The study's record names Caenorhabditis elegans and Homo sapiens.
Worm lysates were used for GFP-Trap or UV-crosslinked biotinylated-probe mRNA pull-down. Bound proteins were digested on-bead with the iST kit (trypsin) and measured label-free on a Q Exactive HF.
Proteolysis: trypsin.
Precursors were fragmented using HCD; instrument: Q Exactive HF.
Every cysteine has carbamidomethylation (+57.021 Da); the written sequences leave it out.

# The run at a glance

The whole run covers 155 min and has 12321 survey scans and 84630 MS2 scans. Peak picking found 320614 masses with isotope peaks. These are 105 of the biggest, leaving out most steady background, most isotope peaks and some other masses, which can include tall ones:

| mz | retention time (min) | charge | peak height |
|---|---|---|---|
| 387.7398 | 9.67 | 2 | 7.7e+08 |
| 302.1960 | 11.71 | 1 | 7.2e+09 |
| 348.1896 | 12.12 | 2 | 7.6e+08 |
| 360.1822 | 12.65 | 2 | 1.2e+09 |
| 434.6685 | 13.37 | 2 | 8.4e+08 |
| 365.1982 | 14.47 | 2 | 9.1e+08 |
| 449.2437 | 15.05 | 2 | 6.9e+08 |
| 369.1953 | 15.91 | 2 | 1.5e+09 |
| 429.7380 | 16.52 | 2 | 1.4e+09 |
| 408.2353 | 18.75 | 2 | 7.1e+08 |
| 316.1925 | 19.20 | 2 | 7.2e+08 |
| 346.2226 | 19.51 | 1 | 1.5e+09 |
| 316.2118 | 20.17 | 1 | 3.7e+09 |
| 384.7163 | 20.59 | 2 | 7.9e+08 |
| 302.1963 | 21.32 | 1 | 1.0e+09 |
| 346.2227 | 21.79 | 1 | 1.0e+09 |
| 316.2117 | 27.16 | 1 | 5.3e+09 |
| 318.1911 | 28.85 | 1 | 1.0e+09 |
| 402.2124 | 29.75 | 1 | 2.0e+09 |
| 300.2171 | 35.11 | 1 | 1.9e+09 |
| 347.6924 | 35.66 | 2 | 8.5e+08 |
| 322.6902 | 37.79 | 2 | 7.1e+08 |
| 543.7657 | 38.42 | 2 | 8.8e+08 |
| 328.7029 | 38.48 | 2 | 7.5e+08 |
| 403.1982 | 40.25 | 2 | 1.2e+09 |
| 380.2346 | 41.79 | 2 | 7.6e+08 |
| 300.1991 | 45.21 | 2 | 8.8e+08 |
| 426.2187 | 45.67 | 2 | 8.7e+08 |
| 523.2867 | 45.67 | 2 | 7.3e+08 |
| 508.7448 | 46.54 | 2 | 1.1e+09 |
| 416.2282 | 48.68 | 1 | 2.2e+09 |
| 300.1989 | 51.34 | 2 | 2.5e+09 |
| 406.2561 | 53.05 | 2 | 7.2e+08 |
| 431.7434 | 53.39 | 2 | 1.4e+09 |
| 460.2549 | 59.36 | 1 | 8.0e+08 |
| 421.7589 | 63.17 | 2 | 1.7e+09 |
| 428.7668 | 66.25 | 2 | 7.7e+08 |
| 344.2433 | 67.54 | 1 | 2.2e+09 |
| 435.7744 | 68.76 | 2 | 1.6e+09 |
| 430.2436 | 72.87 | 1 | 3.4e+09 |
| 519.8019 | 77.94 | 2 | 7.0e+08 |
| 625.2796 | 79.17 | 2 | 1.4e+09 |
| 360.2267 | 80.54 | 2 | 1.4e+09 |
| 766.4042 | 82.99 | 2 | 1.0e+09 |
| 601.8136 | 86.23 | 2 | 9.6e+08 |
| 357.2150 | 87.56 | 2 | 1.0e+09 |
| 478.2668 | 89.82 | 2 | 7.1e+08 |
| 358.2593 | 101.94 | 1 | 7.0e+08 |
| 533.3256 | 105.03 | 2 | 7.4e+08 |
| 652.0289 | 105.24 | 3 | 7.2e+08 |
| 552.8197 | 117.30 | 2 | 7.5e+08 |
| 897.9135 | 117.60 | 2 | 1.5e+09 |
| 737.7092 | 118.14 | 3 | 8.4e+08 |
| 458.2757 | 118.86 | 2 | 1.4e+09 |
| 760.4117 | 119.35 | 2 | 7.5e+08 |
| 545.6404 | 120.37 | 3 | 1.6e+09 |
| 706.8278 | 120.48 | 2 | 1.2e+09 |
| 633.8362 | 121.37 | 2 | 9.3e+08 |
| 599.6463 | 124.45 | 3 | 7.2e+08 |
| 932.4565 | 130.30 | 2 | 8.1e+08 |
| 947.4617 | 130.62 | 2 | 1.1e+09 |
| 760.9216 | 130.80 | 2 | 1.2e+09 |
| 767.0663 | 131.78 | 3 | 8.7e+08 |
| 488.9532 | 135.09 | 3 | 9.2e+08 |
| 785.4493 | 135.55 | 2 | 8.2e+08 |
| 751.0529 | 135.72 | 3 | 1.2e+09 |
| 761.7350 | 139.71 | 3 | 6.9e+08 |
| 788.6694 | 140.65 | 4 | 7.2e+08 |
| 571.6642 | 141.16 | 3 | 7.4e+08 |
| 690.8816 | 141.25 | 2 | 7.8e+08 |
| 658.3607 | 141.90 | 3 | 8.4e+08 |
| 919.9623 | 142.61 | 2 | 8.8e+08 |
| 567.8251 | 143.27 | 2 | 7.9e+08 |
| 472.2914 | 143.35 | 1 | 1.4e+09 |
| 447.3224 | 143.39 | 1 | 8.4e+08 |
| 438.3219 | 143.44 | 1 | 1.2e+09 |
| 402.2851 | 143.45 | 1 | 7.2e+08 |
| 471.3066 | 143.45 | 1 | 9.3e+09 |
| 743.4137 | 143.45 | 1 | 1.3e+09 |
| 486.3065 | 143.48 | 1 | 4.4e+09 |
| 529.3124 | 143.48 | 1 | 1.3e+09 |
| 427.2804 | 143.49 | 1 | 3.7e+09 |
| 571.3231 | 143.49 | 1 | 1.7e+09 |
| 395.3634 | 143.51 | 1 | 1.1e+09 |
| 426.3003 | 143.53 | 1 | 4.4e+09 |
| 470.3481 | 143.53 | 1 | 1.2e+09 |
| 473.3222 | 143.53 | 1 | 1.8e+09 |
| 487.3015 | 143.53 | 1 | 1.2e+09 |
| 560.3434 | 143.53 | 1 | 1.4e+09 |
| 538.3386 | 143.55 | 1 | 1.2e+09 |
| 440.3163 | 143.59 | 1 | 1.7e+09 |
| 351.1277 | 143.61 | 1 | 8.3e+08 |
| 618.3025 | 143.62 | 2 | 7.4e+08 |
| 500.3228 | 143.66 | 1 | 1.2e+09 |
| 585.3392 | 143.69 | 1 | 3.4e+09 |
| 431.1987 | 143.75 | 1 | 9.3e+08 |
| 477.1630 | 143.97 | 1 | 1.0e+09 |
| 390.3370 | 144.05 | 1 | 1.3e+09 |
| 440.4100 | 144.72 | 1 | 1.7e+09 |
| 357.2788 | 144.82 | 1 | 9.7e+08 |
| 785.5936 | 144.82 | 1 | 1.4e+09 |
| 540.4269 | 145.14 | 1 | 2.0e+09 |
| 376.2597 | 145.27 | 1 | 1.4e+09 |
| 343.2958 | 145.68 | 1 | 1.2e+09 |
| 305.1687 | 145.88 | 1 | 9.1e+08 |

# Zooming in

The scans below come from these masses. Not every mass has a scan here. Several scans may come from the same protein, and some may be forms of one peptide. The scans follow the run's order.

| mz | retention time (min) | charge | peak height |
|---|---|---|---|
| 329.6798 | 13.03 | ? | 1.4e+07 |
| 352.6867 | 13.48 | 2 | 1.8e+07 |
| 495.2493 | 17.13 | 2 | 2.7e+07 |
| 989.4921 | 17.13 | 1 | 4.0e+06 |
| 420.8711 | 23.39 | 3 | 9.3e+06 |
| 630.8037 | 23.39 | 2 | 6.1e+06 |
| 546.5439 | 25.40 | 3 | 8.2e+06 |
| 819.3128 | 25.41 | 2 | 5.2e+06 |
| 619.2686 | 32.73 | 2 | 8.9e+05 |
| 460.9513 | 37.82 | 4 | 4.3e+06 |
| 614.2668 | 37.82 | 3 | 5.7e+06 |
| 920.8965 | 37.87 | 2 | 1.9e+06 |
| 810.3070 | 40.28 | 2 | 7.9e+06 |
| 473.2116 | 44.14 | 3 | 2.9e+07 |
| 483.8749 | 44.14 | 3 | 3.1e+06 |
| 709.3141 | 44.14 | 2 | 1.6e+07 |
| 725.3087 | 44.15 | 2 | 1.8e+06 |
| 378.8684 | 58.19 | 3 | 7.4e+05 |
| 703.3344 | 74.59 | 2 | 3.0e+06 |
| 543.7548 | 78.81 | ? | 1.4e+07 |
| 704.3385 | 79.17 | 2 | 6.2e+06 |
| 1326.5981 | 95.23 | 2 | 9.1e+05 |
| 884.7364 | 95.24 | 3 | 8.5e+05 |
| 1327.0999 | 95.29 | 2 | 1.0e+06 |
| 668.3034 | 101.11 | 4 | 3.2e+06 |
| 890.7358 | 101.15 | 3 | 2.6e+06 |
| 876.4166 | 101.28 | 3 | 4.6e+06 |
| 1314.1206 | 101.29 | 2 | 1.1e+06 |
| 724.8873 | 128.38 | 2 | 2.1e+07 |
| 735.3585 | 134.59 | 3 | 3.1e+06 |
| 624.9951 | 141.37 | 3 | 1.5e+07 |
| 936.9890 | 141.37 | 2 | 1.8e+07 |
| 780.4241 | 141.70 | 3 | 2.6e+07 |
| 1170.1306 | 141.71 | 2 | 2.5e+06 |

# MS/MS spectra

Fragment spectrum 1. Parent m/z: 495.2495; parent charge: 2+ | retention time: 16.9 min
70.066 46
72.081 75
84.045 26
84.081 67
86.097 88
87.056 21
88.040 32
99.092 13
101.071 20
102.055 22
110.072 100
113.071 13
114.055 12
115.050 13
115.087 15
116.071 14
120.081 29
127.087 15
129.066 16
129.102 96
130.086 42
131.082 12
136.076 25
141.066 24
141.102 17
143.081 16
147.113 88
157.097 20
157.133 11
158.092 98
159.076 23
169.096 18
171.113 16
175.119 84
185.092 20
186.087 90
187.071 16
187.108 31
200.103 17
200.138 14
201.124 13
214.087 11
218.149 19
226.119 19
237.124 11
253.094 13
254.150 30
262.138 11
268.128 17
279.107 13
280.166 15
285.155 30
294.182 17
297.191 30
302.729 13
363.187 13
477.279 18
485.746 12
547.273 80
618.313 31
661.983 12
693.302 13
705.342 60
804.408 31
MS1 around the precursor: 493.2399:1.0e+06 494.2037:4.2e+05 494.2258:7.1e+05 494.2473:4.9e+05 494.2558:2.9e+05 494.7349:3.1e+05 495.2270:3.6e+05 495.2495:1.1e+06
Candidates:
1. NAVSAPSSEK (prob. 0.99)
Source protein: Uncharacterized protein (CELE_T09B4.5, O02155)
What each peak is: [(147.113, "y1"), (363.187, "y3"), (547.273, "y5"), (618.313, "y6"), (705.342, "y7"), (804.408, "y8"), (186.087, "b2"), (285.155, "b3"), (129.102, "y1-H2O"), (130.086, "y1-NH3"), (268.128, "b3-NH3"), (87.056, "a1"), (158.092, "a2"), (70.066, "imm. P"), (72.081, "imm. V"), (84.045, "imm. E-H2O"), (84.081, "imm. K-NH3"), (102.055, "imm. E")]

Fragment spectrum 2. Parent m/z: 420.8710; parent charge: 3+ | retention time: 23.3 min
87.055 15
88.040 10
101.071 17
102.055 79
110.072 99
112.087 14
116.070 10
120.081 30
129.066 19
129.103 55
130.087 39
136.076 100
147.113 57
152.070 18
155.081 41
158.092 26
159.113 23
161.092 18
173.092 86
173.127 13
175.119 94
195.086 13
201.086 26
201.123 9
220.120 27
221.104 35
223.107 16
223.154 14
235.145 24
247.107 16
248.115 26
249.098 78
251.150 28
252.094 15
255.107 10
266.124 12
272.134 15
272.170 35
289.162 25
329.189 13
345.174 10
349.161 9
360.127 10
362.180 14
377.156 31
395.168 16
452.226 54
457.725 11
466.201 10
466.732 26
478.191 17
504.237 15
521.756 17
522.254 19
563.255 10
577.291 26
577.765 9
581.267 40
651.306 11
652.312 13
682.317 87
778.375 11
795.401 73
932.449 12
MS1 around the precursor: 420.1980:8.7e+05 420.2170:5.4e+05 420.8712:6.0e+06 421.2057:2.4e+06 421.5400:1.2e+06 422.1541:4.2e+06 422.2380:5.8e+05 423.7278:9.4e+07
Candidates:
1. AEQHLTEYNR (prob. 0.99)
Source protein: Laminin subunit beta-1 (lam-1, O44565)
What each peak is: [(175.119, "y1"), (289.162, "y2"), (452.226, "y3"), (581.267, "y4"), (682.317, "y5"), (795.401, "y6"), (932.449, "y7"), (466.732, "y7 2+"), (201.086, "b2"), (466.201, "b4"), (158.092, "y1-NH3"), (272.134, "y2-NH3"), (563.255, "y4-H2O"), (778.375, "y6-NH3"), (457.725, "y7-H2O 2+"), (521.756, "y8-H2O 2+"), (522.254, "y8-NH3 2+"), (173.092, "a2"), (223.154, "HL-CO internal"), (251.150, "HL internal"), (266.124, "QH internal"), (377.156, "EQH-H2O internal"), (395.168, "EQH internal"), (87.055, "imm. N"), (101.071, "imm. Q"), (102.055, "imm. E"), (110.072, "imm. H"), (112.087, "imm. R-NH3"), (136.076, "imm. Y")]

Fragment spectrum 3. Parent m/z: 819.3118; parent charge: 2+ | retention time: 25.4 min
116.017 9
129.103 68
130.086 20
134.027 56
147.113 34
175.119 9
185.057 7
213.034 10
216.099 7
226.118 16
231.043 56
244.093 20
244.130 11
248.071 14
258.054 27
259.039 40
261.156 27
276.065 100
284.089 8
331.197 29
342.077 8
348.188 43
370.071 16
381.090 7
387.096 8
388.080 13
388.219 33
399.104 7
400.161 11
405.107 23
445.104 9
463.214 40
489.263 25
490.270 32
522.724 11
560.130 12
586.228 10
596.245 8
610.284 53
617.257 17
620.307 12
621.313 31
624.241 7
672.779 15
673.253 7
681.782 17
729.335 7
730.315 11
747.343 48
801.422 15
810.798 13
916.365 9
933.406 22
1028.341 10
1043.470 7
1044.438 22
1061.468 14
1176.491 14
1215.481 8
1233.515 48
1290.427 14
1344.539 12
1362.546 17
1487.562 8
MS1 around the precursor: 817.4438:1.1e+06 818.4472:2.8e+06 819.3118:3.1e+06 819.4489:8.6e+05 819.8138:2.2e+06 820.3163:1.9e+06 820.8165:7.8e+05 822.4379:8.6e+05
Candidates:
1. CN(deam)EGDQDAHFDSNK (prob. 0.99)
Source protein: Chitin-binding type-2 domain-containing protein (ule-1, O01780)
What each peak is: [(147.113, "y1"), (261.156, "y2"), (348.188, "y3"), (463.214, "y4"), (610.284, "y5"), (747.343, "y6"), (933.406, "y8"), (1061.468, "y9"), (1176.491, "y10"), (1233.515, "y11"), (617.257, "y11 2+"), (1362.546, "y12"), (681.782, "y12 2+"), (276.065, "b2"), (405.107, "b3"), (1028.341, "b9"), (1290.427, "b11"), (129.103, "y1-H2O"), (130.086, "y1-NH3"), (244.130, "y2-NH3"), (729.335, "y6-H2O"), (730.315, "y6-NH3"), (1044.438, "y9-NH3"), (522.724, "y9-NH3 2+"), (1344.539, "y12-H2O"), (672.779, "y12-H2O 2+"), (258.054, "b2-H2O"), (259.039, "b2-NH3"), (387.096, "b3-H2O"), (388.080, "b3-NH3"), (445.104, "b4-NH3"), (560.130, "b5-NH3"), (248.071, "a2"), (810.798, "p-NH3 2+"), (216.099, "DQ-CO internal"), (244.093, "DQ internal"), (400.161, "HFD internal")]

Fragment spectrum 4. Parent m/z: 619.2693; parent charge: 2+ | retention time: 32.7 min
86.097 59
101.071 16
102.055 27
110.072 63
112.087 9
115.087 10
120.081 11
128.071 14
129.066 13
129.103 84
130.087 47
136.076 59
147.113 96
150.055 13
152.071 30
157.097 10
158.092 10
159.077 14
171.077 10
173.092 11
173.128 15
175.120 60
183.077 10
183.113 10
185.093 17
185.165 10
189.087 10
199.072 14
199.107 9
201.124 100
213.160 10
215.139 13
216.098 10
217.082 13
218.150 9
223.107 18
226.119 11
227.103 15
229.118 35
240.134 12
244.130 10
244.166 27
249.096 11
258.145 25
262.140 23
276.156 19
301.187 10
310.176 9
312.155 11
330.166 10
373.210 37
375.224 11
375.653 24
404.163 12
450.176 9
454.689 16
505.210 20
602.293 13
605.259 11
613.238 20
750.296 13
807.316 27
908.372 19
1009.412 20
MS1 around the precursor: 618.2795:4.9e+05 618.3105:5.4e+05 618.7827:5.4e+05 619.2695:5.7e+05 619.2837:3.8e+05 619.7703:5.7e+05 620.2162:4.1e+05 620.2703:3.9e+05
Candidates:
1. DLTTGHYCDR (prob. 0.99)
Source protein: Laminin subunit beta-1 (lam-1, O44565)
What each peak is: [(175.120, "y1"), (450.176, "y3"), (613.238, "y4"), (750.296, "y5"), (375.653, "y5 2+"), (807.316, "y6"), (404.163, "y6 2+"), (908.372, "y7"), (454.689, "y7 2+"), (1009.412, "y8"), (505.210, "y8 2+"), (229.118, "b2"), (330.166, "b3"), (158.092, "y1-NH3"), (312.155, "b3-H2O"), (201.124, "a2"), (159.077, "TG internal"), (215.139, "LT internal"), (373.210, "LTTG internal"), (86.097, "imm. L/I"), (110.072, "imm. H"), (112.087, "imm. R-NH3"), (136.076, "imm. Y")]

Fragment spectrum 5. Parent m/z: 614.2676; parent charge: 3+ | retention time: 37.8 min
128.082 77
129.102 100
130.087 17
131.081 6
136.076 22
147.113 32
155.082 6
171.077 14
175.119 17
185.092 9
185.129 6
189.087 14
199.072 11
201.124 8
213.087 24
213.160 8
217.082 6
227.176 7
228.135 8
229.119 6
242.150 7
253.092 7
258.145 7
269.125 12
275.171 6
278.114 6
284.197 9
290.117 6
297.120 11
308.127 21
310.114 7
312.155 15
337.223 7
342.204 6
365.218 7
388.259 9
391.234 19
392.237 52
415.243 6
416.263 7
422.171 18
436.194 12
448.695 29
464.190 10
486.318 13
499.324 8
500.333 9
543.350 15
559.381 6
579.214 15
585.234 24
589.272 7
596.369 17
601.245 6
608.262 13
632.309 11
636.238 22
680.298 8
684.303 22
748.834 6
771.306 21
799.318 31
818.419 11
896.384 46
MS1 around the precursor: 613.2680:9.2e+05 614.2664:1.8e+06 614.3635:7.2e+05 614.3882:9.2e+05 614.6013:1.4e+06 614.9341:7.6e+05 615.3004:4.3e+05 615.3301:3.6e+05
Candidates:
1. ESAGHDGYKPDVYN(deam)CK (prob. 0.99)
Source protein: Chitin-binding type-2 domain-containing protein (ule-1, O01780)
What each peak is: [(147.113, "y1"), (422.171, "y3"), (585.234, "y4"), (684.303, "y5"), (896.384, "y7"), (448.695, "y7 2+"), (680.298, "y11 2+"), (748.834, "y12 2+"), (217.082, "b2"), (129.102, "y1-H2O"), (130.087, "y1-NH3"), (290.117, "y2-NH3"), (199.072, "b2-H2O"), (464.190, "b5-H2O"), (579.214, "b6-H2O"), (636.238, "b7-H2O"), (189.087, "a2"), (608.262, "p-H2O 3+"), (310.114, "GHD internal"), (312.155, "PDV internal"), (136.076, "imm. Y")]

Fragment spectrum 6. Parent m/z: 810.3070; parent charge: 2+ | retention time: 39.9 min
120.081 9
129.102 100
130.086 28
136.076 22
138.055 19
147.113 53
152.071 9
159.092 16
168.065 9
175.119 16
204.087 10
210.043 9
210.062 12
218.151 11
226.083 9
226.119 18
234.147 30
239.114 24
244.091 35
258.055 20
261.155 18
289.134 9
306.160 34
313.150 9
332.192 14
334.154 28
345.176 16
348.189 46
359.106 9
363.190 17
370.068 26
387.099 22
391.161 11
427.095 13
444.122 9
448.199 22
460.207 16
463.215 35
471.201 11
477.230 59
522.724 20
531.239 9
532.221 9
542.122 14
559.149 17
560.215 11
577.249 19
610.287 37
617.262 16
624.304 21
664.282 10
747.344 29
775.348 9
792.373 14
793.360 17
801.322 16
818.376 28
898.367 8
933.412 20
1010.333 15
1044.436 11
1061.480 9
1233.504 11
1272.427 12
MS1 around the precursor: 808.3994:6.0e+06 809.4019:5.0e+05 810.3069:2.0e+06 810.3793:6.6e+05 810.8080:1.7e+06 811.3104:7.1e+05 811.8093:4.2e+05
Against scan 3, this peptide measures about 18.01 Da lighter. Shared peaks include scan 3's y3, y4, y5, y6, y8, y9, y11 and y11 2+. Moved by the same mass: that scan's b2 to 258.055, b3 to 387.099, b9 to 1010.333, b11 to 1272.427.
Candidates:
1. CN(-nh3)EGDQDAHFDSNK (prob. 0.75)
Source protein: Chitin-binding type-2 domain-containing protein (ule-1, O01780), if the peptide is right
What each peak is: [(147.113, "y1"), (261.155, "y2"), (348.189, "y3"), (463.215, "y4"), (610.287, "y5"), (747.344, "y6"), (818.376, "y7"), (933.412, "y8"), (1061.480, "y9"), (531.239, "y9 2+"), (1233.504, "y11"), (617.262, "y11 2+"), (258.055, "b2"), (387.099, "b3"), (444.122, "b4"), (559.149, "b5"), (1010.333, "b9"), (1272.427, "b11"), (129.102, "y1-H2O"), (130.086, "y1-NH3"), (1044.436, "y9-NH3"), (522.724, "y9-NH3 2+"), (370.068, "b3-NH3"), (427.095, "b4-NH3"), (542.122, "b5-NH3"), (359.106, "a3"), (244.091, "DQ internal"), (471.201, "DAHF internal"), (120.081, "imm. F")]

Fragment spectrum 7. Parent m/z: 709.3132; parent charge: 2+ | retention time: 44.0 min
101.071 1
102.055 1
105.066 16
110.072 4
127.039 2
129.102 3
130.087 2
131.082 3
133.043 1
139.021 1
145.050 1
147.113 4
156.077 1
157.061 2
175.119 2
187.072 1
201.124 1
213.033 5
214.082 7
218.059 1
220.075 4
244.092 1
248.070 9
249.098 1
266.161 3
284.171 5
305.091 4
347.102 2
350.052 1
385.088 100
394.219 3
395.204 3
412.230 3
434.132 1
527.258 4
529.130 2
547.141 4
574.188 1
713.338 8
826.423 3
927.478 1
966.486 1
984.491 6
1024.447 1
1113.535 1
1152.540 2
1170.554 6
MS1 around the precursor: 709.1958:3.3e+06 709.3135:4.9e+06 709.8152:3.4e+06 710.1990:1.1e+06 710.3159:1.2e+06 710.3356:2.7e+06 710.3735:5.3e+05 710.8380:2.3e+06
Candidates:
1. SCGEGTIWDQHK (prob. 0.99)
Source protein: Chitin-binding type-2 domain-containing protein (ule-1, O01780)
What each peak is: [(147.113, "y1"), (284.171, "y2"), (412.230, "y3"), (527.258, "y4"), (713.338, "y5"), (826.423, "y6"), (984.491, "y8"), (1113.535, "y9"), (1170.554, "y10"), (248.070, "b2"), (305.091, "b3"), (434.132, "b4"), (129.102, "y1-H2O"), (130.087, "y1-NH3"), (266.161, "y2-H2O"), (394.219, "y3-H2O"), (395.204, "y3-NH3"), (966.486, "y8-H2O"), (1152.540, "y10-H2O"), (574.188, "b6-H2O"), (220.075, "a2"), (244.092, "GEG internal"), (347.102, "CGE internal"), (101.071, "imm. Q"), (102.055, "imm. E"), (110.072, "imm. H"), (133.043, "imm. C(cam)")]

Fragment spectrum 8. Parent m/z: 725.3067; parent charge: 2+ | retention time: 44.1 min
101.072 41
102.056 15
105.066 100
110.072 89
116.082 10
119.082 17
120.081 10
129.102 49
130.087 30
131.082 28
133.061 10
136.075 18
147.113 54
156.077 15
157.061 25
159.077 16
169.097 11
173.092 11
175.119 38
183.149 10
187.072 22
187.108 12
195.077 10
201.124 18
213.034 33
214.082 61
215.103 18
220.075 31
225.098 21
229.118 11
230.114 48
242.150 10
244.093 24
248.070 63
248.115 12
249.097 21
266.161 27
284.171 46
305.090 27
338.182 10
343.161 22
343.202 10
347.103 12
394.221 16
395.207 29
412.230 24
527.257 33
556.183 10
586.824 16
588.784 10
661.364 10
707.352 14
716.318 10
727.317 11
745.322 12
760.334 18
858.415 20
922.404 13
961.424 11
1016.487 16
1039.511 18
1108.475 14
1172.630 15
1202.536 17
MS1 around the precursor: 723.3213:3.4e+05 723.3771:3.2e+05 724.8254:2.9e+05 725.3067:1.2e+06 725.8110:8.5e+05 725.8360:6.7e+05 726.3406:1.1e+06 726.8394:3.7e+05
Compared with scan 7, this peptide measures about 31.99 Da heavier. Shared peaks include that scan's b2, b3, y1, y2, y3 and y4. Shifted by that mass: that scan's y5 to 745.322, y6 to 858.415, y8 to 1016.487, y10 to 1202.536.
Candidates:
1. SCGEGTIW(diox)DQHK (prob. 0.90)
Source protein: Chitin-binding type-2 domain-containing protein (ule-1, O01780)
What each peak is: [(147.113, "y1"), (284.171, "y2"), (412.230, "y3"), (527.257, "y4"), (745.322, "y5"), (858.415, "y6"), (1016.487, "y8"), (1202.536, "y10"), (248.070, "b2"), (305.090, "b3"), (129.102, "y1-H2O"), (130.087, "y1-NH3"), (266.161, "y2-H2O"), (394.221, "y3-H2O"), (395.207, "y3-NH3"), (727.317, "y5-H2O"), (220.075, "a2"), (244.093, "GEG internal"), (347.103, "CGE internal"), (101.072, "imm. Q"), (102.056, "imm. E"), (110.072, "imm. H")]

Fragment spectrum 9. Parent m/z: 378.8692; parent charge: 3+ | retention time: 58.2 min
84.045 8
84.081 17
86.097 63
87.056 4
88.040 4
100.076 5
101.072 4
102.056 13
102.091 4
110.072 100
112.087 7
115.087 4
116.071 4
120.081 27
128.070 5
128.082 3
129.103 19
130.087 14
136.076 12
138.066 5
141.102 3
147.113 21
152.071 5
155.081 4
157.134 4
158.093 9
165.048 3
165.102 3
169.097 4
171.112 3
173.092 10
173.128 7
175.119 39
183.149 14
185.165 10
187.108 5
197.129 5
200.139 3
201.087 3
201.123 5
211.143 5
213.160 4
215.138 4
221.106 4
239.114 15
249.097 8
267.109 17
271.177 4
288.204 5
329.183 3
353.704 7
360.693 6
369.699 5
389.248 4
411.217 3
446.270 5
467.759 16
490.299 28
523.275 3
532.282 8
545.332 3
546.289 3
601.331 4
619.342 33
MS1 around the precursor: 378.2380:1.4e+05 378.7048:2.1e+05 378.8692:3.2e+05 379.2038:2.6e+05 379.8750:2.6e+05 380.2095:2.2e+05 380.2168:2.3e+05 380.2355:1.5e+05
Candidates:
1. AEIDRFVER (prob. 0.85)
Source protein: Biogenesis of lysosome-related organelles complex 1 subunit 5 (mutd-1, Q18446)
What each peak is: [(175.119, "y1"), (353.704, "y5 2+"), (411.217, "y6 2+"), (467.759, "y7 2+"), (532.282, "y8 2+"), (201.087, "b2"), (158.093, "y1-NH3"), (523.275, "y8-H2O 2+"), (173.092, "a2"), (84.045, "imm. E-H2O"), (86.097, "imm. L/I"), (88.040, "imm. D"), (102.056, "imm. E"), (112.087, "imm. R-NH3"), (120.081, "imm. F")]

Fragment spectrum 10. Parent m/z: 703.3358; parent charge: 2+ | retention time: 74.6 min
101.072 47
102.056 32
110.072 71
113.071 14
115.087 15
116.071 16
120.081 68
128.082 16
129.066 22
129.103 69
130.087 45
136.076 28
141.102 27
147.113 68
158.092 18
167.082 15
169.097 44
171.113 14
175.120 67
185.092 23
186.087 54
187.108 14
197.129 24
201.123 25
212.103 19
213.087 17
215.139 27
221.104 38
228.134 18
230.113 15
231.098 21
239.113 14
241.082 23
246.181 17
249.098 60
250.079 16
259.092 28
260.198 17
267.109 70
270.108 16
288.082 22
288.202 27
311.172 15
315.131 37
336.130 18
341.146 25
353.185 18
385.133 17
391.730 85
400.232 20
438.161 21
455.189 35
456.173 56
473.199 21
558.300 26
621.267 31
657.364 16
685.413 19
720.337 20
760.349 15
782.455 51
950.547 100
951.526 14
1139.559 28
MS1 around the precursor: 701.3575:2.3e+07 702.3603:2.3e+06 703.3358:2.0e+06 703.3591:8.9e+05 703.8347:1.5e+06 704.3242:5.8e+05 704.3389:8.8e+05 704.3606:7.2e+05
Candidates:
1. EHSTDDSLNFIK (prob. 0.90)
Source protein: Delta(3,5)-Delta(2,4)-dienoyl-CoA isomerase, mitochondrial (CELE_Y25C1A.13, Q9TYL2)
What each peak is: [(147.113, "y1"), (260.198, "y2"), (1139.559, "y10"), (267.109, "b2"), (455.189, "b4"), (129.103, "y1-H2O"), (130.087, "y1-NH3"), (249.098, "b2-H2O"), (336.130, "b3-H2O"), (102.056, "a1"), (239.113, "a2"), (110.072, "imm. H"), (120.081, "imm. F")]

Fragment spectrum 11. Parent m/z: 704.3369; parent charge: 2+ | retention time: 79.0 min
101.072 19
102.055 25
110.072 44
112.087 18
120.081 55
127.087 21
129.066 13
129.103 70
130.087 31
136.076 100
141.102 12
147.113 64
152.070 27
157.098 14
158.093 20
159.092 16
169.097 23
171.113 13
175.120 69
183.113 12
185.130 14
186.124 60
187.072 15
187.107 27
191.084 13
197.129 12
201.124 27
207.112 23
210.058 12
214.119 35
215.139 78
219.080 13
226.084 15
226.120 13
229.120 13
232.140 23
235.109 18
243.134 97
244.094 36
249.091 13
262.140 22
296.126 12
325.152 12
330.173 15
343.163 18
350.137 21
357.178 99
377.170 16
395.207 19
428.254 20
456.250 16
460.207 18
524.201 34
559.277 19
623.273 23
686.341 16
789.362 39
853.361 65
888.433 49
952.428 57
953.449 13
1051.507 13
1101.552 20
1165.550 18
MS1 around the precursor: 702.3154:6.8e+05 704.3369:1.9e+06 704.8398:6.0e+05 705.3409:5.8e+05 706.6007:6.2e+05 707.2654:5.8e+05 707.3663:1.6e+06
Candidates:
1. IENVVTEVM(ox)DDK (prob. 0.99)
Source protein: Laminin subunit beta-1 (lam-1, O44565)
What each peak is: [(147.113, "y1"), (262.140, "y2"), (377.170, "y3"), (524.201, "y4"), (623.273, "y5"), (853.361, "y7"), (952.428, "y8"), (1051.507, "y9"), (1165.550, "y10"), (243.134, "b2"), (357.178, "b3"), (456.250, "b4"), (129.103, "y1-H2O"), (130.087, "y1-NH3"), (460.207, "y4-CH4SO"), (559.277, "y5-CH4SO"), (789.362, "y7-CH4SO"), (888.433, "y8-CH4SO"), (1101.552, "y10-CH4SO"), (215.139, "a2"), (428.254, "a4"), (325.152, "ENV-H2O internal"), (343.163, "ENV internal"), (102.055, "imm. E")]

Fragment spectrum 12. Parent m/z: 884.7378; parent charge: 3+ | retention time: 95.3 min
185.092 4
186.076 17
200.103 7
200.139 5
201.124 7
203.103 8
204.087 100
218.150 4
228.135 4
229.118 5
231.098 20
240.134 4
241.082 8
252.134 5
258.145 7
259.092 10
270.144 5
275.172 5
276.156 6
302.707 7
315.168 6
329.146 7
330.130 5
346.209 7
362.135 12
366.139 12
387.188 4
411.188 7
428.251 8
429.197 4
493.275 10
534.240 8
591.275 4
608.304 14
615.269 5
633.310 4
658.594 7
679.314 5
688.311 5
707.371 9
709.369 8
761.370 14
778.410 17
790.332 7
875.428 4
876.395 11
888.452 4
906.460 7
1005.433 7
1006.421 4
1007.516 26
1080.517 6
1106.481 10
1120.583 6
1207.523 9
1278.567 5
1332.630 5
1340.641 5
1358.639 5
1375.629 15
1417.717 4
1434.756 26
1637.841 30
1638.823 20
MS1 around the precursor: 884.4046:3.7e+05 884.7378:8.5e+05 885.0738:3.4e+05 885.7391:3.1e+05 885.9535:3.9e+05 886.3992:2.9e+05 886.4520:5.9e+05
Candidates:
1. ISN(HexNAc2Hex5)ITQAVDFAQK isolated at M+1 (prob. 0.90)
Source protein: Laminin subunit beta-1 (lam-1, O44565)
What each peak is: [(275.172, "y2"), (346.209, "y3"), (493.275, "y4"), (608.304, "y5"), (707.371, "y6"), (778.410, "y7"), (906.460, "y8"), (1007.516, "y9"), (1120.583, "y10"), (201.124, "b2"), (315.168, "b3"), (428.251, "b4"), (258.145, "y2-NH3"), (591.275, "y5-NH3"), (888.452, "y8-H2O"), (186.076, "ox HexNAc-H2O"), (204.087, "ox HexNAc"), (366.139, "ox HexHexNAc"), (1434.756, "Y0"), (1637.841, "Y1"), (200.103, "QA internal"), (200.139, "NI-CO internal"), (228.135, "NI internal")]

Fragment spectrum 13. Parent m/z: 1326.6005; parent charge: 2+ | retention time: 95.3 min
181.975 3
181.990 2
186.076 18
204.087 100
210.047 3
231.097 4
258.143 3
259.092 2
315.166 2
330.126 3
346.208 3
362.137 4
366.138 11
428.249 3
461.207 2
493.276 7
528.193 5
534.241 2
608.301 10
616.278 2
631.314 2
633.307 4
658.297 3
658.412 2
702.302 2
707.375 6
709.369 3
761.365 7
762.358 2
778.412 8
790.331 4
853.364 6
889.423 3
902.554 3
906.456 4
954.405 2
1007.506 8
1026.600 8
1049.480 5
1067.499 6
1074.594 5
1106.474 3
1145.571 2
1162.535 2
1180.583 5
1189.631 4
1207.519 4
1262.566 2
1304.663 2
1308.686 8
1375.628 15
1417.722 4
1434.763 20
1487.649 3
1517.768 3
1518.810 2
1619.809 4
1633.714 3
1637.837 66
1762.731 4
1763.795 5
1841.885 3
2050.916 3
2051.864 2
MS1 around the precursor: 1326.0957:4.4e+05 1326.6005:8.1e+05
Candidates:
1. ISN(HexNAc2Hex5)ITQAVDFAQK isolated at M+1 (prob. 0.90)
Source protein: Laminin subunit beta-1 (lam-1, O44565)
What each peak is: [(346.208, "y3"), (493.276, "y4"), (608.301, "y5"), (707.375, "y6"), (778.412, "y7"), (906.456, "y8"), (1007.506, "y9"), (315.166, "b3"), (428.249, "b4"), (258.143, "y2-NH3"), (1304.663, "y12-NH3"), (186.076, "ox HexNAc-H2O"), (204.087, "ox HexNAc"), (366.138, "ox HexHexNAc"), (528.193, "ox Hex2HexNAc"), (1434.763, "Y0"), (1637.837, "Y1")]

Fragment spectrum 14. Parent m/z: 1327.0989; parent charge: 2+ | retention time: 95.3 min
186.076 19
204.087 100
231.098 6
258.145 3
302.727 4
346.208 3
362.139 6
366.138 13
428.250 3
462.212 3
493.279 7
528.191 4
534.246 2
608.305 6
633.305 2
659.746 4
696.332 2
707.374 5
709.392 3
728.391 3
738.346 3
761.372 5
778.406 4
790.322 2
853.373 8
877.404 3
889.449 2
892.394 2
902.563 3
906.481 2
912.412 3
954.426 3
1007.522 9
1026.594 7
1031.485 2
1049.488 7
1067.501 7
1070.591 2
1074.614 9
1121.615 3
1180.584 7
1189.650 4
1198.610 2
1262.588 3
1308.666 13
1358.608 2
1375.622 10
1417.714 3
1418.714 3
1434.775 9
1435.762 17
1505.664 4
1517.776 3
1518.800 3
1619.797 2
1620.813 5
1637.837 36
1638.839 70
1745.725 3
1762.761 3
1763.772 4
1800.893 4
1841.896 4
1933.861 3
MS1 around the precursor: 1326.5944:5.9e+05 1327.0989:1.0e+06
Candidates:
1. ISN(HexNAc2Hex5)ITQAVDFAQK isolated at M+2 (prob. 0.90)
Source protein: Laminin subunit beta-1 (lam-1, O44565)
What each peak is: [(346.208, "y3"), (493.279, "y4"), (608.305, "y5"), (707.374, "y6"), (778.406, "y7"), (906.481, "y8"), (1007.522, "y9"), (428.250, "b4"), (728.391, "b7"), (258.145, "y2-NH3"), (761.372, "y7-NH3"), (889.449, "y8-NH3"), (186.076, "ox HexNAc-H2O"), (204.087, "ox HexNAc"), (366.138, "ox HexHexNAc"), (528.191, "ox Hex2HexNAc"), (1434.775, "Y0"), (1637.837, "Y1"), (1638.839, "Y1 iso1")]

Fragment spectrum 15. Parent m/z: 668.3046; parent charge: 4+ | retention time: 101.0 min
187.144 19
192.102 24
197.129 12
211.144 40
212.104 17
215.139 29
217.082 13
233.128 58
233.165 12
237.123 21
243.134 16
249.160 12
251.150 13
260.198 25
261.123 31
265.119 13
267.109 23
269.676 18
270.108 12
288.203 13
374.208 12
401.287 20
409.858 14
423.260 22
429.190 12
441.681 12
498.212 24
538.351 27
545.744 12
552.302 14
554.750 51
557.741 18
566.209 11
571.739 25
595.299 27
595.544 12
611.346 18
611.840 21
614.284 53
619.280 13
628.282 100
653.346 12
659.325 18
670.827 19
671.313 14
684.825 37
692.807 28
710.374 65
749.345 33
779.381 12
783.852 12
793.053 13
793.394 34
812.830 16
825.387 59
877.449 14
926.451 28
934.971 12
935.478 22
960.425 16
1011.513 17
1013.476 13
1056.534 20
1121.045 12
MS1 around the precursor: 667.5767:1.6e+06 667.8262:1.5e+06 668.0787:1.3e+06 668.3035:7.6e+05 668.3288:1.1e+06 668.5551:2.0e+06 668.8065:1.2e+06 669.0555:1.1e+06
Candidates:
1. IPYPHDHTM(ox)FLECSTDGTEYIK (prob. 0.99)
Source protein: Chitin-binding type-2 domain-containing protein (ule-1, O01780)
What each peak is: [(260.198, "y2"), (423.260, "y3"), (552.302, "y4"), (653.346, "y5"), (710.374, "y6"), (926.451, "y8"), (1013.476, "y9"), (211.144, "b2"), (374.208, "b3"), (554.750, "b9 2+"), (628.282, "b10 2+"), (684.825, "b11 2+"), (749.345, "b12 2+"), (545.744, "b9-H2O 2+"), (619.280, "b10-H2O 2+")]

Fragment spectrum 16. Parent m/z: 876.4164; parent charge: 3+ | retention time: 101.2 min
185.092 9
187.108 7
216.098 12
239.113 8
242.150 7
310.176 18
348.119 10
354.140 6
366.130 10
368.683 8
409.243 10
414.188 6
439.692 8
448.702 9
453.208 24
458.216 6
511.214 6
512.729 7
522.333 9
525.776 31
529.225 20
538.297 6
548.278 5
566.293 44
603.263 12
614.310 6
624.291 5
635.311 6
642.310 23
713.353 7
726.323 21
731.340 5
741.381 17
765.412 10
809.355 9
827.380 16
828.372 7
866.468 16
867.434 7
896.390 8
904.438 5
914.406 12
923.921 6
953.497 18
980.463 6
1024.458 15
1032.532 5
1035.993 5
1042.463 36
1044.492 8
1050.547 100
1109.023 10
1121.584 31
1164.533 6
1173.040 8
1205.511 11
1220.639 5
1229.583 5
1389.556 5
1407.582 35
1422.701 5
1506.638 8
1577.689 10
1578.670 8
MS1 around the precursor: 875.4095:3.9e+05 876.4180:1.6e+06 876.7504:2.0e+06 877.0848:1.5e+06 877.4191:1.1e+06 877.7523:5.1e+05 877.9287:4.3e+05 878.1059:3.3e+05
Candidates:
1. HTDVICTSQYSDVAPSTGGEIVYK (prob. 0.99)
Source protein: Laminin subunit beta-1 (lam-1, O44565)
What each peak is: [(310.176, "y2"), (409.243, "y3"), (522.333, "y4"), (765.412, "y7"), (866.468, "y8"), (953.497, "y9"), (1050.547, "y10"), (525.776, "y10 2+"), (1121.584, "y11"), (1220.639, "y12"), (1422.701, "y14"), (239.113, "b2"), (354.140, "b3"), (453.208, "b4"), (566.293, "b5"), (726.323, "b6"), (827.380, "b7"), (414.188, "b7 2+"), (914.406, "b8"), (1042.463, "b9"), (1205.511, "b10"), (603.263, "b10 2+"), (1407.582, "b12"), (1506.638, "b13"), (1577.689, "b14"), (1032.532, "y10-H2O"), (548.278, "b5-H2O"), (809.355, "b7-H2O"), (896.390, "b8-H2O"), (448.702, "b8-H2O 2+"), (1024.458, "b9-H2O"), (512.729, "b9-H2O 2+"), (1389.556, "b12-H2O"), (538.297, "a5"), (185.092, "PS internal"), (216.098, "SQ internal"), (348.119, "YSD-H2O internal"), (366.130, "YSD internal"), (529.225, "PSTGGE internal")]

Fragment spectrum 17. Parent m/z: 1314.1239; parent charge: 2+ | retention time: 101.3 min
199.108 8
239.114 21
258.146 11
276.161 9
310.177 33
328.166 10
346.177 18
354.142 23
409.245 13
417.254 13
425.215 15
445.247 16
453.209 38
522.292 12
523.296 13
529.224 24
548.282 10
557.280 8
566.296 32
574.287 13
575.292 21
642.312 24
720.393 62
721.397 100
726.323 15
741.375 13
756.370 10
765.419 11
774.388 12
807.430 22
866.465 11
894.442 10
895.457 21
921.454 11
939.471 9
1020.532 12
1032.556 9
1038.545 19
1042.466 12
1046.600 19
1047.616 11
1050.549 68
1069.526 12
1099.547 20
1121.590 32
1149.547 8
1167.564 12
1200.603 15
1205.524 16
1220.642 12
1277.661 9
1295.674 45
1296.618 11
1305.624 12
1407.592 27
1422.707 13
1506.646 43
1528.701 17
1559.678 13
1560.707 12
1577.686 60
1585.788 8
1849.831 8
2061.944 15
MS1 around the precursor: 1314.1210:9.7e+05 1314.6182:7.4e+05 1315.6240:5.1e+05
The same neutral mass as scan 16, at another charge and at about the same time. The peaks in common include that scan's y2, y3, y7, y8, y10, y11, y12 and y14.
Candidates:
1. HTDVICTSQYSDVAPSTGGEIVYK (prob. 0.99)
Source protein: Laminin subunit beta-1 (lam-1, O44565)
What each peak is: [(310.177, "y2"), (409.245, "y3"), (765.419, "y7"), (866.465, "y8"), (1050.549, "y10"), (1121.590, "y11"), (1220.642, "y12"), (1422.707, "y14"), (1585.788, "y15"), (2061.944, "y19"), (239.114, "b2"), (354.142, "b3"), (453.209, "b4"), (566.296, "b5"), (726.323, "b6"), (1042.466, "b9"), (1205.524, "b10"), (1407.592, "b12"), (1506.646, "b13"), (1577.686, "b14"), (1032.556, "y10-H2O"), (548.282, "b5-H2O"), (1559.678, "b14-H2O"), (425.215, "a4"), (1305.624, "p-NH3 2+"), (529.224, "PSTGGE internal")]

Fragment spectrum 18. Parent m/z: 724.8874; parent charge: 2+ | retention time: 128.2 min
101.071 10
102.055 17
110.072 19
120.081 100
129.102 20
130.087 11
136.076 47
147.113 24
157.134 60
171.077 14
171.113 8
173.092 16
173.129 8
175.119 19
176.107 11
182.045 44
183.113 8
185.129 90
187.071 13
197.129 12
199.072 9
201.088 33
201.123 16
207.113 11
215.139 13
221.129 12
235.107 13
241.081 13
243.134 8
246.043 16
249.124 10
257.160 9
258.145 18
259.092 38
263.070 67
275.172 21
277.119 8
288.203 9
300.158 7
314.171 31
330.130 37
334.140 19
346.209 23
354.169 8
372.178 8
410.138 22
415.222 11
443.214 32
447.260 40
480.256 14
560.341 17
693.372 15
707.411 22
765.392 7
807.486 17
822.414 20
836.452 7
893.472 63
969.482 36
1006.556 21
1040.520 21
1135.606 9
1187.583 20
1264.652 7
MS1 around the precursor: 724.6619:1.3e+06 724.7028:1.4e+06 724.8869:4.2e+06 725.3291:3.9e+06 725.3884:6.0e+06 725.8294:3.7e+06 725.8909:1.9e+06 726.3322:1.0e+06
Candidates:
1. IAEEIGEFLTAQK (prob. 0.99)
Source protein: Laminin subunit beta-1 (lam-1, O44565)
What each peak is: [(147.113, "y1"), (275.172, "y2"), (346.209, "y3"), (447.260, "y4"), (560.341, "y5"), (707.411, "y6"), (836.452, "y7"), (893.472, "y8"), (1006.556, "y9"), (1135.606, "y10"), (1264.652, "y11"), (185.129, "b2"), (314.171, "b3"), (443.214, "b4"), (129.102, "y1-H2O"), (130.087, "y1-NH3"), (257.160, "y2-H2O"), (258.145, "y2-NH3"), (157.134, "a2"), (415.222, "a4"), (171.113, "IG internal"), (173.092, "TA internal"), (187.071, "GE internal"), (197.129, "LT-H2O internal"), (201.088, "AE internal"), (215.139, "LT internal"), (241.081, "EE-H2O internal"), (243.134, "EI internal"), (249.124, "EF-CO internal"), (259.092, "EE internal"), (277.119, "EF internal"), (300.158, "EIG internal"), (330.130, "AEE internal"), (334.140, "GEF internal"), (354.169, "EEI-H2O internal"), (372.178, "EEI internal"), (101.071, "imm. Q"), (102.055, "imm. E"), (120.081, "imm. F")]

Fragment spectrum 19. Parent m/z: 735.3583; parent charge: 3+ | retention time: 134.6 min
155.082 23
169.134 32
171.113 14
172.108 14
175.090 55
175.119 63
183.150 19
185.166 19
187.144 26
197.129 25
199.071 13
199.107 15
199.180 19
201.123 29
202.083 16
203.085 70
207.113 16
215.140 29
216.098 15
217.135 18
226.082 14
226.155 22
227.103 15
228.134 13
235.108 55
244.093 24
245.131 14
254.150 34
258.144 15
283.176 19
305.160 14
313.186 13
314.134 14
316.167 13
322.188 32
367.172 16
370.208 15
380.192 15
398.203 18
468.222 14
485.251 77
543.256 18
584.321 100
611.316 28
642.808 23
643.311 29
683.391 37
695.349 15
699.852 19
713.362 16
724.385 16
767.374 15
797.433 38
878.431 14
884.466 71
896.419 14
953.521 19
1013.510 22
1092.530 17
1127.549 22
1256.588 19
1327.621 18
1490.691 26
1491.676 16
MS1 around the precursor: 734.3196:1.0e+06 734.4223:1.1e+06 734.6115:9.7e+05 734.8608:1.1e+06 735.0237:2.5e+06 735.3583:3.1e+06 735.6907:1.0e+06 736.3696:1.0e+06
Candidates:
1. AMLSGPGVYAENESNVVYFR isolated at M+1 (prob. 0.90)
Source protein: Elongin-C (elc-1, Q9BKS1)
What each peak is: [(175.119, "y1"), (322.188, "y2"), (485.251, "y3"), (584.321, "y4"), (683.391, "y5"), (797.433, "y6"), (884.466, "y7"), (1013.510, "y8"), (1127.549, "y9"), (1256.588, "y10"), (1327.621, "y11"), (1490.691, "y12"), (203.085, "b2"), (316.167, "b3"), (713.362, "b8"), (305.160, "y2-NH3"), (468.222, "y3-NH3"), (695.349, "b8-H2O"), (175.090, "a2"), (155.082, "GP internal"), (201.123, "LS internal"), (202.083, "SN internal"), (207.113, "YA-CO internal"), (216.098, "EN-CO internal"), (217.135, "ML-CO internal"), (226.082, "EN-H2O internal"), (235.108, "YA internal"), (244.093, "EN internal"), (245.131, "ML internal"), (254.150, "PGV internal"), (258.144, "LSG internal"), (313.186, "NVV internal")]

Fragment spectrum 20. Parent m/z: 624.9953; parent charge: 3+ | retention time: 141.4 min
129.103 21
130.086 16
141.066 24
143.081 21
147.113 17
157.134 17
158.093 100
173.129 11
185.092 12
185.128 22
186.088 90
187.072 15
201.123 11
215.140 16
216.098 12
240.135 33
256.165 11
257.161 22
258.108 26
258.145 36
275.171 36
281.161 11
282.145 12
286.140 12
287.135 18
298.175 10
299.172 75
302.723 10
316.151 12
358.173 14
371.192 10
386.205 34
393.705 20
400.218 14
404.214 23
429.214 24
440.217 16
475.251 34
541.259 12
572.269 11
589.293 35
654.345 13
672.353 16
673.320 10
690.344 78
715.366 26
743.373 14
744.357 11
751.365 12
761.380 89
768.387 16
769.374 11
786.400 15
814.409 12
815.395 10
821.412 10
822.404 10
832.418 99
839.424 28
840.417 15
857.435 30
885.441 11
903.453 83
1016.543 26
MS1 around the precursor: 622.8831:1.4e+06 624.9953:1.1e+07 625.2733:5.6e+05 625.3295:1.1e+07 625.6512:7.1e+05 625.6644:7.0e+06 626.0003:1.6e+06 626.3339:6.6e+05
Candidates:
1. NALTTVDAALAAATNAEQK (prob. 0.99)
Source protein: Laminin subunit beta-1 (lam-1, O44565)
What each peak is: [(147.113, "y1"), (275.171, "y2"), (404.214, "y3"), (475.251, "y4"), (589.293, "y5"), (690.344, "y6"), (761.380, "y7"), (832.418, "y8"), (903.453, "y9"), (1016.543, "y10"), (186.088, "b2"), (299.172, "b3"), (400.218, "b4"), (715.366, "b7"), (786.400, "b8"), (857.435, "b9"), (129.103, "y1-H2O"), (130.086, "y1-NH3"), (257.161, "y2-H2O"), (258.145, "y2-NH3"), (386.205, "y3-H2O"), (572.269, "y5-NH3"), (673.320, "y6-NH3"), (743.373, "y7-H2O"), (744.357, "y7-NH3"), (814.409, "y8-H2O"), (815.395, "y8-NH3"), (885.441, "y9-H2O"), (281.161, "b3-H2O"), (282.145, "b3-NH3"), (768.387, "b8-H2O"), (769.374, "b8-NH3"), (839.424, "b9-H2O"), (840.417, "b9-NH3"), (158.093, "a2"), (143.081, "AA internal"), (157.134, "AL-CO internal"), (173.129, "TV-CO internal"), (185.128, "AL internal"), (187.072, "DA internal"), (201.123, "TV internal"), (215.140, "LT internal"), (216.098, "TN internal"), (256.165, "AAL internal"), (258.108, "EQ internal"), (286.140, "VDA internal"), (287.135, "ATN internal"), (316.151, "TVD internal"), (358.173, "AATN internal"), (371.192, "DAAL internal")]

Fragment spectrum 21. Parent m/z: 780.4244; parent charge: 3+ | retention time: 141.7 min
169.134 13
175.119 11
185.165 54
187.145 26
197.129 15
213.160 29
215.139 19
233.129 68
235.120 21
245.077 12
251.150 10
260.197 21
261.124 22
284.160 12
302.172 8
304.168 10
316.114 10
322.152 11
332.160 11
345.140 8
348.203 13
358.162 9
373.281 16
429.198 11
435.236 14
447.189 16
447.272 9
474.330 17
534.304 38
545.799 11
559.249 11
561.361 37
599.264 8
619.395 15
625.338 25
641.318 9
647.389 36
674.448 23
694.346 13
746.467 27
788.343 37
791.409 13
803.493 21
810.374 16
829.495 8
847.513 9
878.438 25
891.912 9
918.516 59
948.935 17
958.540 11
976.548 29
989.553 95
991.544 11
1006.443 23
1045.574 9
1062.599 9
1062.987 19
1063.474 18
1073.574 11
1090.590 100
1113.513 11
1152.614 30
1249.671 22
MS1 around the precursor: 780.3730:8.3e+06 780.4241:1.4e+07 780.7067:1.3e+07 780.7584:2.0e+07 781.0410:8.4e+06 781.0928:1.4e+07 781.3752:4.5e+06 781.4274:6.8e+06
Candidates:
1. VISPHIVTENPYADEISTLLK (prob. 0.99)
Source protein: Laminin subunit beta-1 (lam-1, O44565)
What each peak is: [(260.197, "y2"), (373.281, "y3"), (187.145, "y3 2+"), (474.330, "y4"), (561.361, "y5"), (674.448, "y6"), (803.493, "y7"), (918.516, "y8"), (989.553, "y9"), (1152.614, "y10"), (1249.671, "y11"), (625.338, "y11 2+"), (213.160, "b2"), (534.304, "b5"), (647.389, "b6"), (847.513, "b8"), (976.548, "b9"), (1090.590, "b10"), (545.799, "b10 2+"), (829.495, "b8-H2O"), (958.540, "b9-H2O"), (1073.574, "b10-NH3"), (185.165, "a2"), (619.395, "a6"), (1062.599, "a10"), (197.129, "TL-H2O internal"), (215.139, "TL internal"), (233.129, "PY-CO internal"), (235.120, "PH internal"), (245.077, "DE internal"), (251.150, "HI internal"), (261.124, "PY internal"), (284.160, "IST-H2O internal"), (302.172, "IST internal"), (316.114, "ADE internal"), (322.152, "SPH internal"), (332.160, "PYA internal"), (345.140, "TEN internal"), (348.203, "PHI internal"), (358.162, "DEI internal"), (429.198, "ADEI internal"), (435.236, "ISPH internal"), (447.189, "PYAD internal"), (447.272, "PHIV internal")]

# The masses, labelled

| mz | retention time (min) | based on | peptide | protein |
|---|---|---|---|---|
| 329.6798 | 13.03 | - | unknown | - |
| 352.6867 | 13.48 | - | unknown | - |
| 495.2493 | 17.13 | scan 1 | NAVSAPSSEK | Uncharacterized protein (O02155) |
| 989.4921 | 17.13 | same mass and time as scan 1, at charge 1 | NAVSAPSSEK | Uncharacterized protein (O02155) |
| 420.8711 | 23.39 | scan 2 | AEQHLTEYNR | lam-1 |
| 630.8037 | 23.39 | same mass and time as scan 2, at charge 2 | AEQHLTEYNR | lam-1 |
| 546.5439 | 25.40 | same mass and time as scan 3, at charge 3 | CN(deam)EGDQDAHFDSNK | ule-1 |
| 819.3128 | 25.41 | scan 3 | CN(deam)EGDQDAHFDSNK | ule-1 |
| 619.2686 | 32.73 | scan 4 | DLTTGHYCDR | lam-1 |
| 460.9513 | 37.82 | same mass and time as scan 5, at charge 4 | ESAGHDGYKPDVYN(deam)CK | ule-1 |
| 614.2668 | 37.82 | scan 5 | ESAGHDGYKPDVYN(deam)CK | ule-1 |
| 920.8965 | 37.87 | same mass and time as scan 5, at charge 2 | ESAGHDGYKPDVYN(deam)CK | ule-1 |
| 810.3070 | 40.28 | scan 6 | CN(-nh3)EGDQDAHFDSNK (uncertain) | ule-1, if the peptide is right |
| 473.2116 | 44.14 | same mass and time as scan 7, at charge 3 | SCGEGTIWDQHK | ule-1 |
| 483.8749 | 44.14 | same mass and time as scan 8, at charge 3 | SCGEGTIW(diox)DQHK | ule-1 |
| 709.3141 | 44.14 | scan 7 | SCGEGTIWDQHK | ule-1 |
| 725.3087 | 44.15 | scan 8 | SCGEGTIW(diox)DQHK | ule-1 |
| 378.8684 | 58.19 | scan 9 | AEIDRFVER | mutd-1 |
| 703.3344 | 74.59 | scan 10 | EHSTDDSLNFIK | Delta(3,5)-Delta(2,4)-dienoyl-CoA isomerase, mitochondrial (Q9TYL2) |
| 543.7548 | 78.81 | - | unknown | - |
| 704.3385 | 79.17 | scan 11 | IENVVTEVM(ox)DDK | lam-1 |
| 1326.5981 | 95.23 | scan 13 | ISN(HexNAc2Hex5)ITQAVDFAQK isolated at M+1 | lam-1 |
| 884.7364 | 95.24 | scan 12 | ISN(HexNAc2Hex5)ITQAVDFAQK isolated at M+1 | lam-1 |
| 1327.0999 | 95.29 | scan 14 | ISN(HexNAc2Hex5)ITQAVDFAQK isolated at M+2 | lam-1 |
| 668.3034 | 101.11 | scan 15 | IPYPHDHTM(ox)FLECSTDGTEYIK | ule-1 |
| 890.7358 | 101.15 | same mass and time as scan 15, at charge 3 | IPYPHDHTM(ox)FLECSTDGTEYIK | ule-1 |
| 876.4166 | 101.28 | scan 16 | HTDVICTSQYSDVAPSTGGEIVYK | lam-1 |
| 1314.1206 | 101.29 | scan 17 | HTDVICTSQYSDVAPSTGGEIVYK | lam-1 |
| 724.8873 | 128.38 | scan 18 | IAEEIGEFLTAQK | lam-1 |
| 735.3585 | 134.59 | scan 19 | AMLSGPGVYAENESNVVYFR isolated at M+1 | elc-1 |
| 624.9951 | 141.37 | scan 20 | NALTTVDAALAAATNAEQK | lam-1 |
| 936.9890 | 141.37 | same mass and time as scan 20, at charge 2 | NALTTVDAALAAATNAEQK | lam-1 |
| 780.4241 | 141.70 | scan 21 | VISPHIVTENPYADEISTLLK | lam-1 |
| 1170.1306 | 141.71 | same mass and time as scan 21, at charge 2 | VISPHIVTENPYADEISTLLK | lam-1 |

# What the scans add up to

- Scans 2, 4, 11, 12, 13, 14, 16, 17, 18, 20 and 21: 8 peptides of Laminin subunit beta-1 (lam-1, O44565). These scans cover residues 100-111, 189-233, 731-740, 895-904, 1286-1298, 1510-1522 and 1678-1696 of its 1790 residues.
- Scans 3, 5, 7, 8 and 15: 4 peptides of Chitin-binding type-2 domain-containing protein (ule-1, O01780). These scans cover residues 21-34, 94-115, 158-173 and 187-198 of its 235 residues. Scan 6 may belong here too.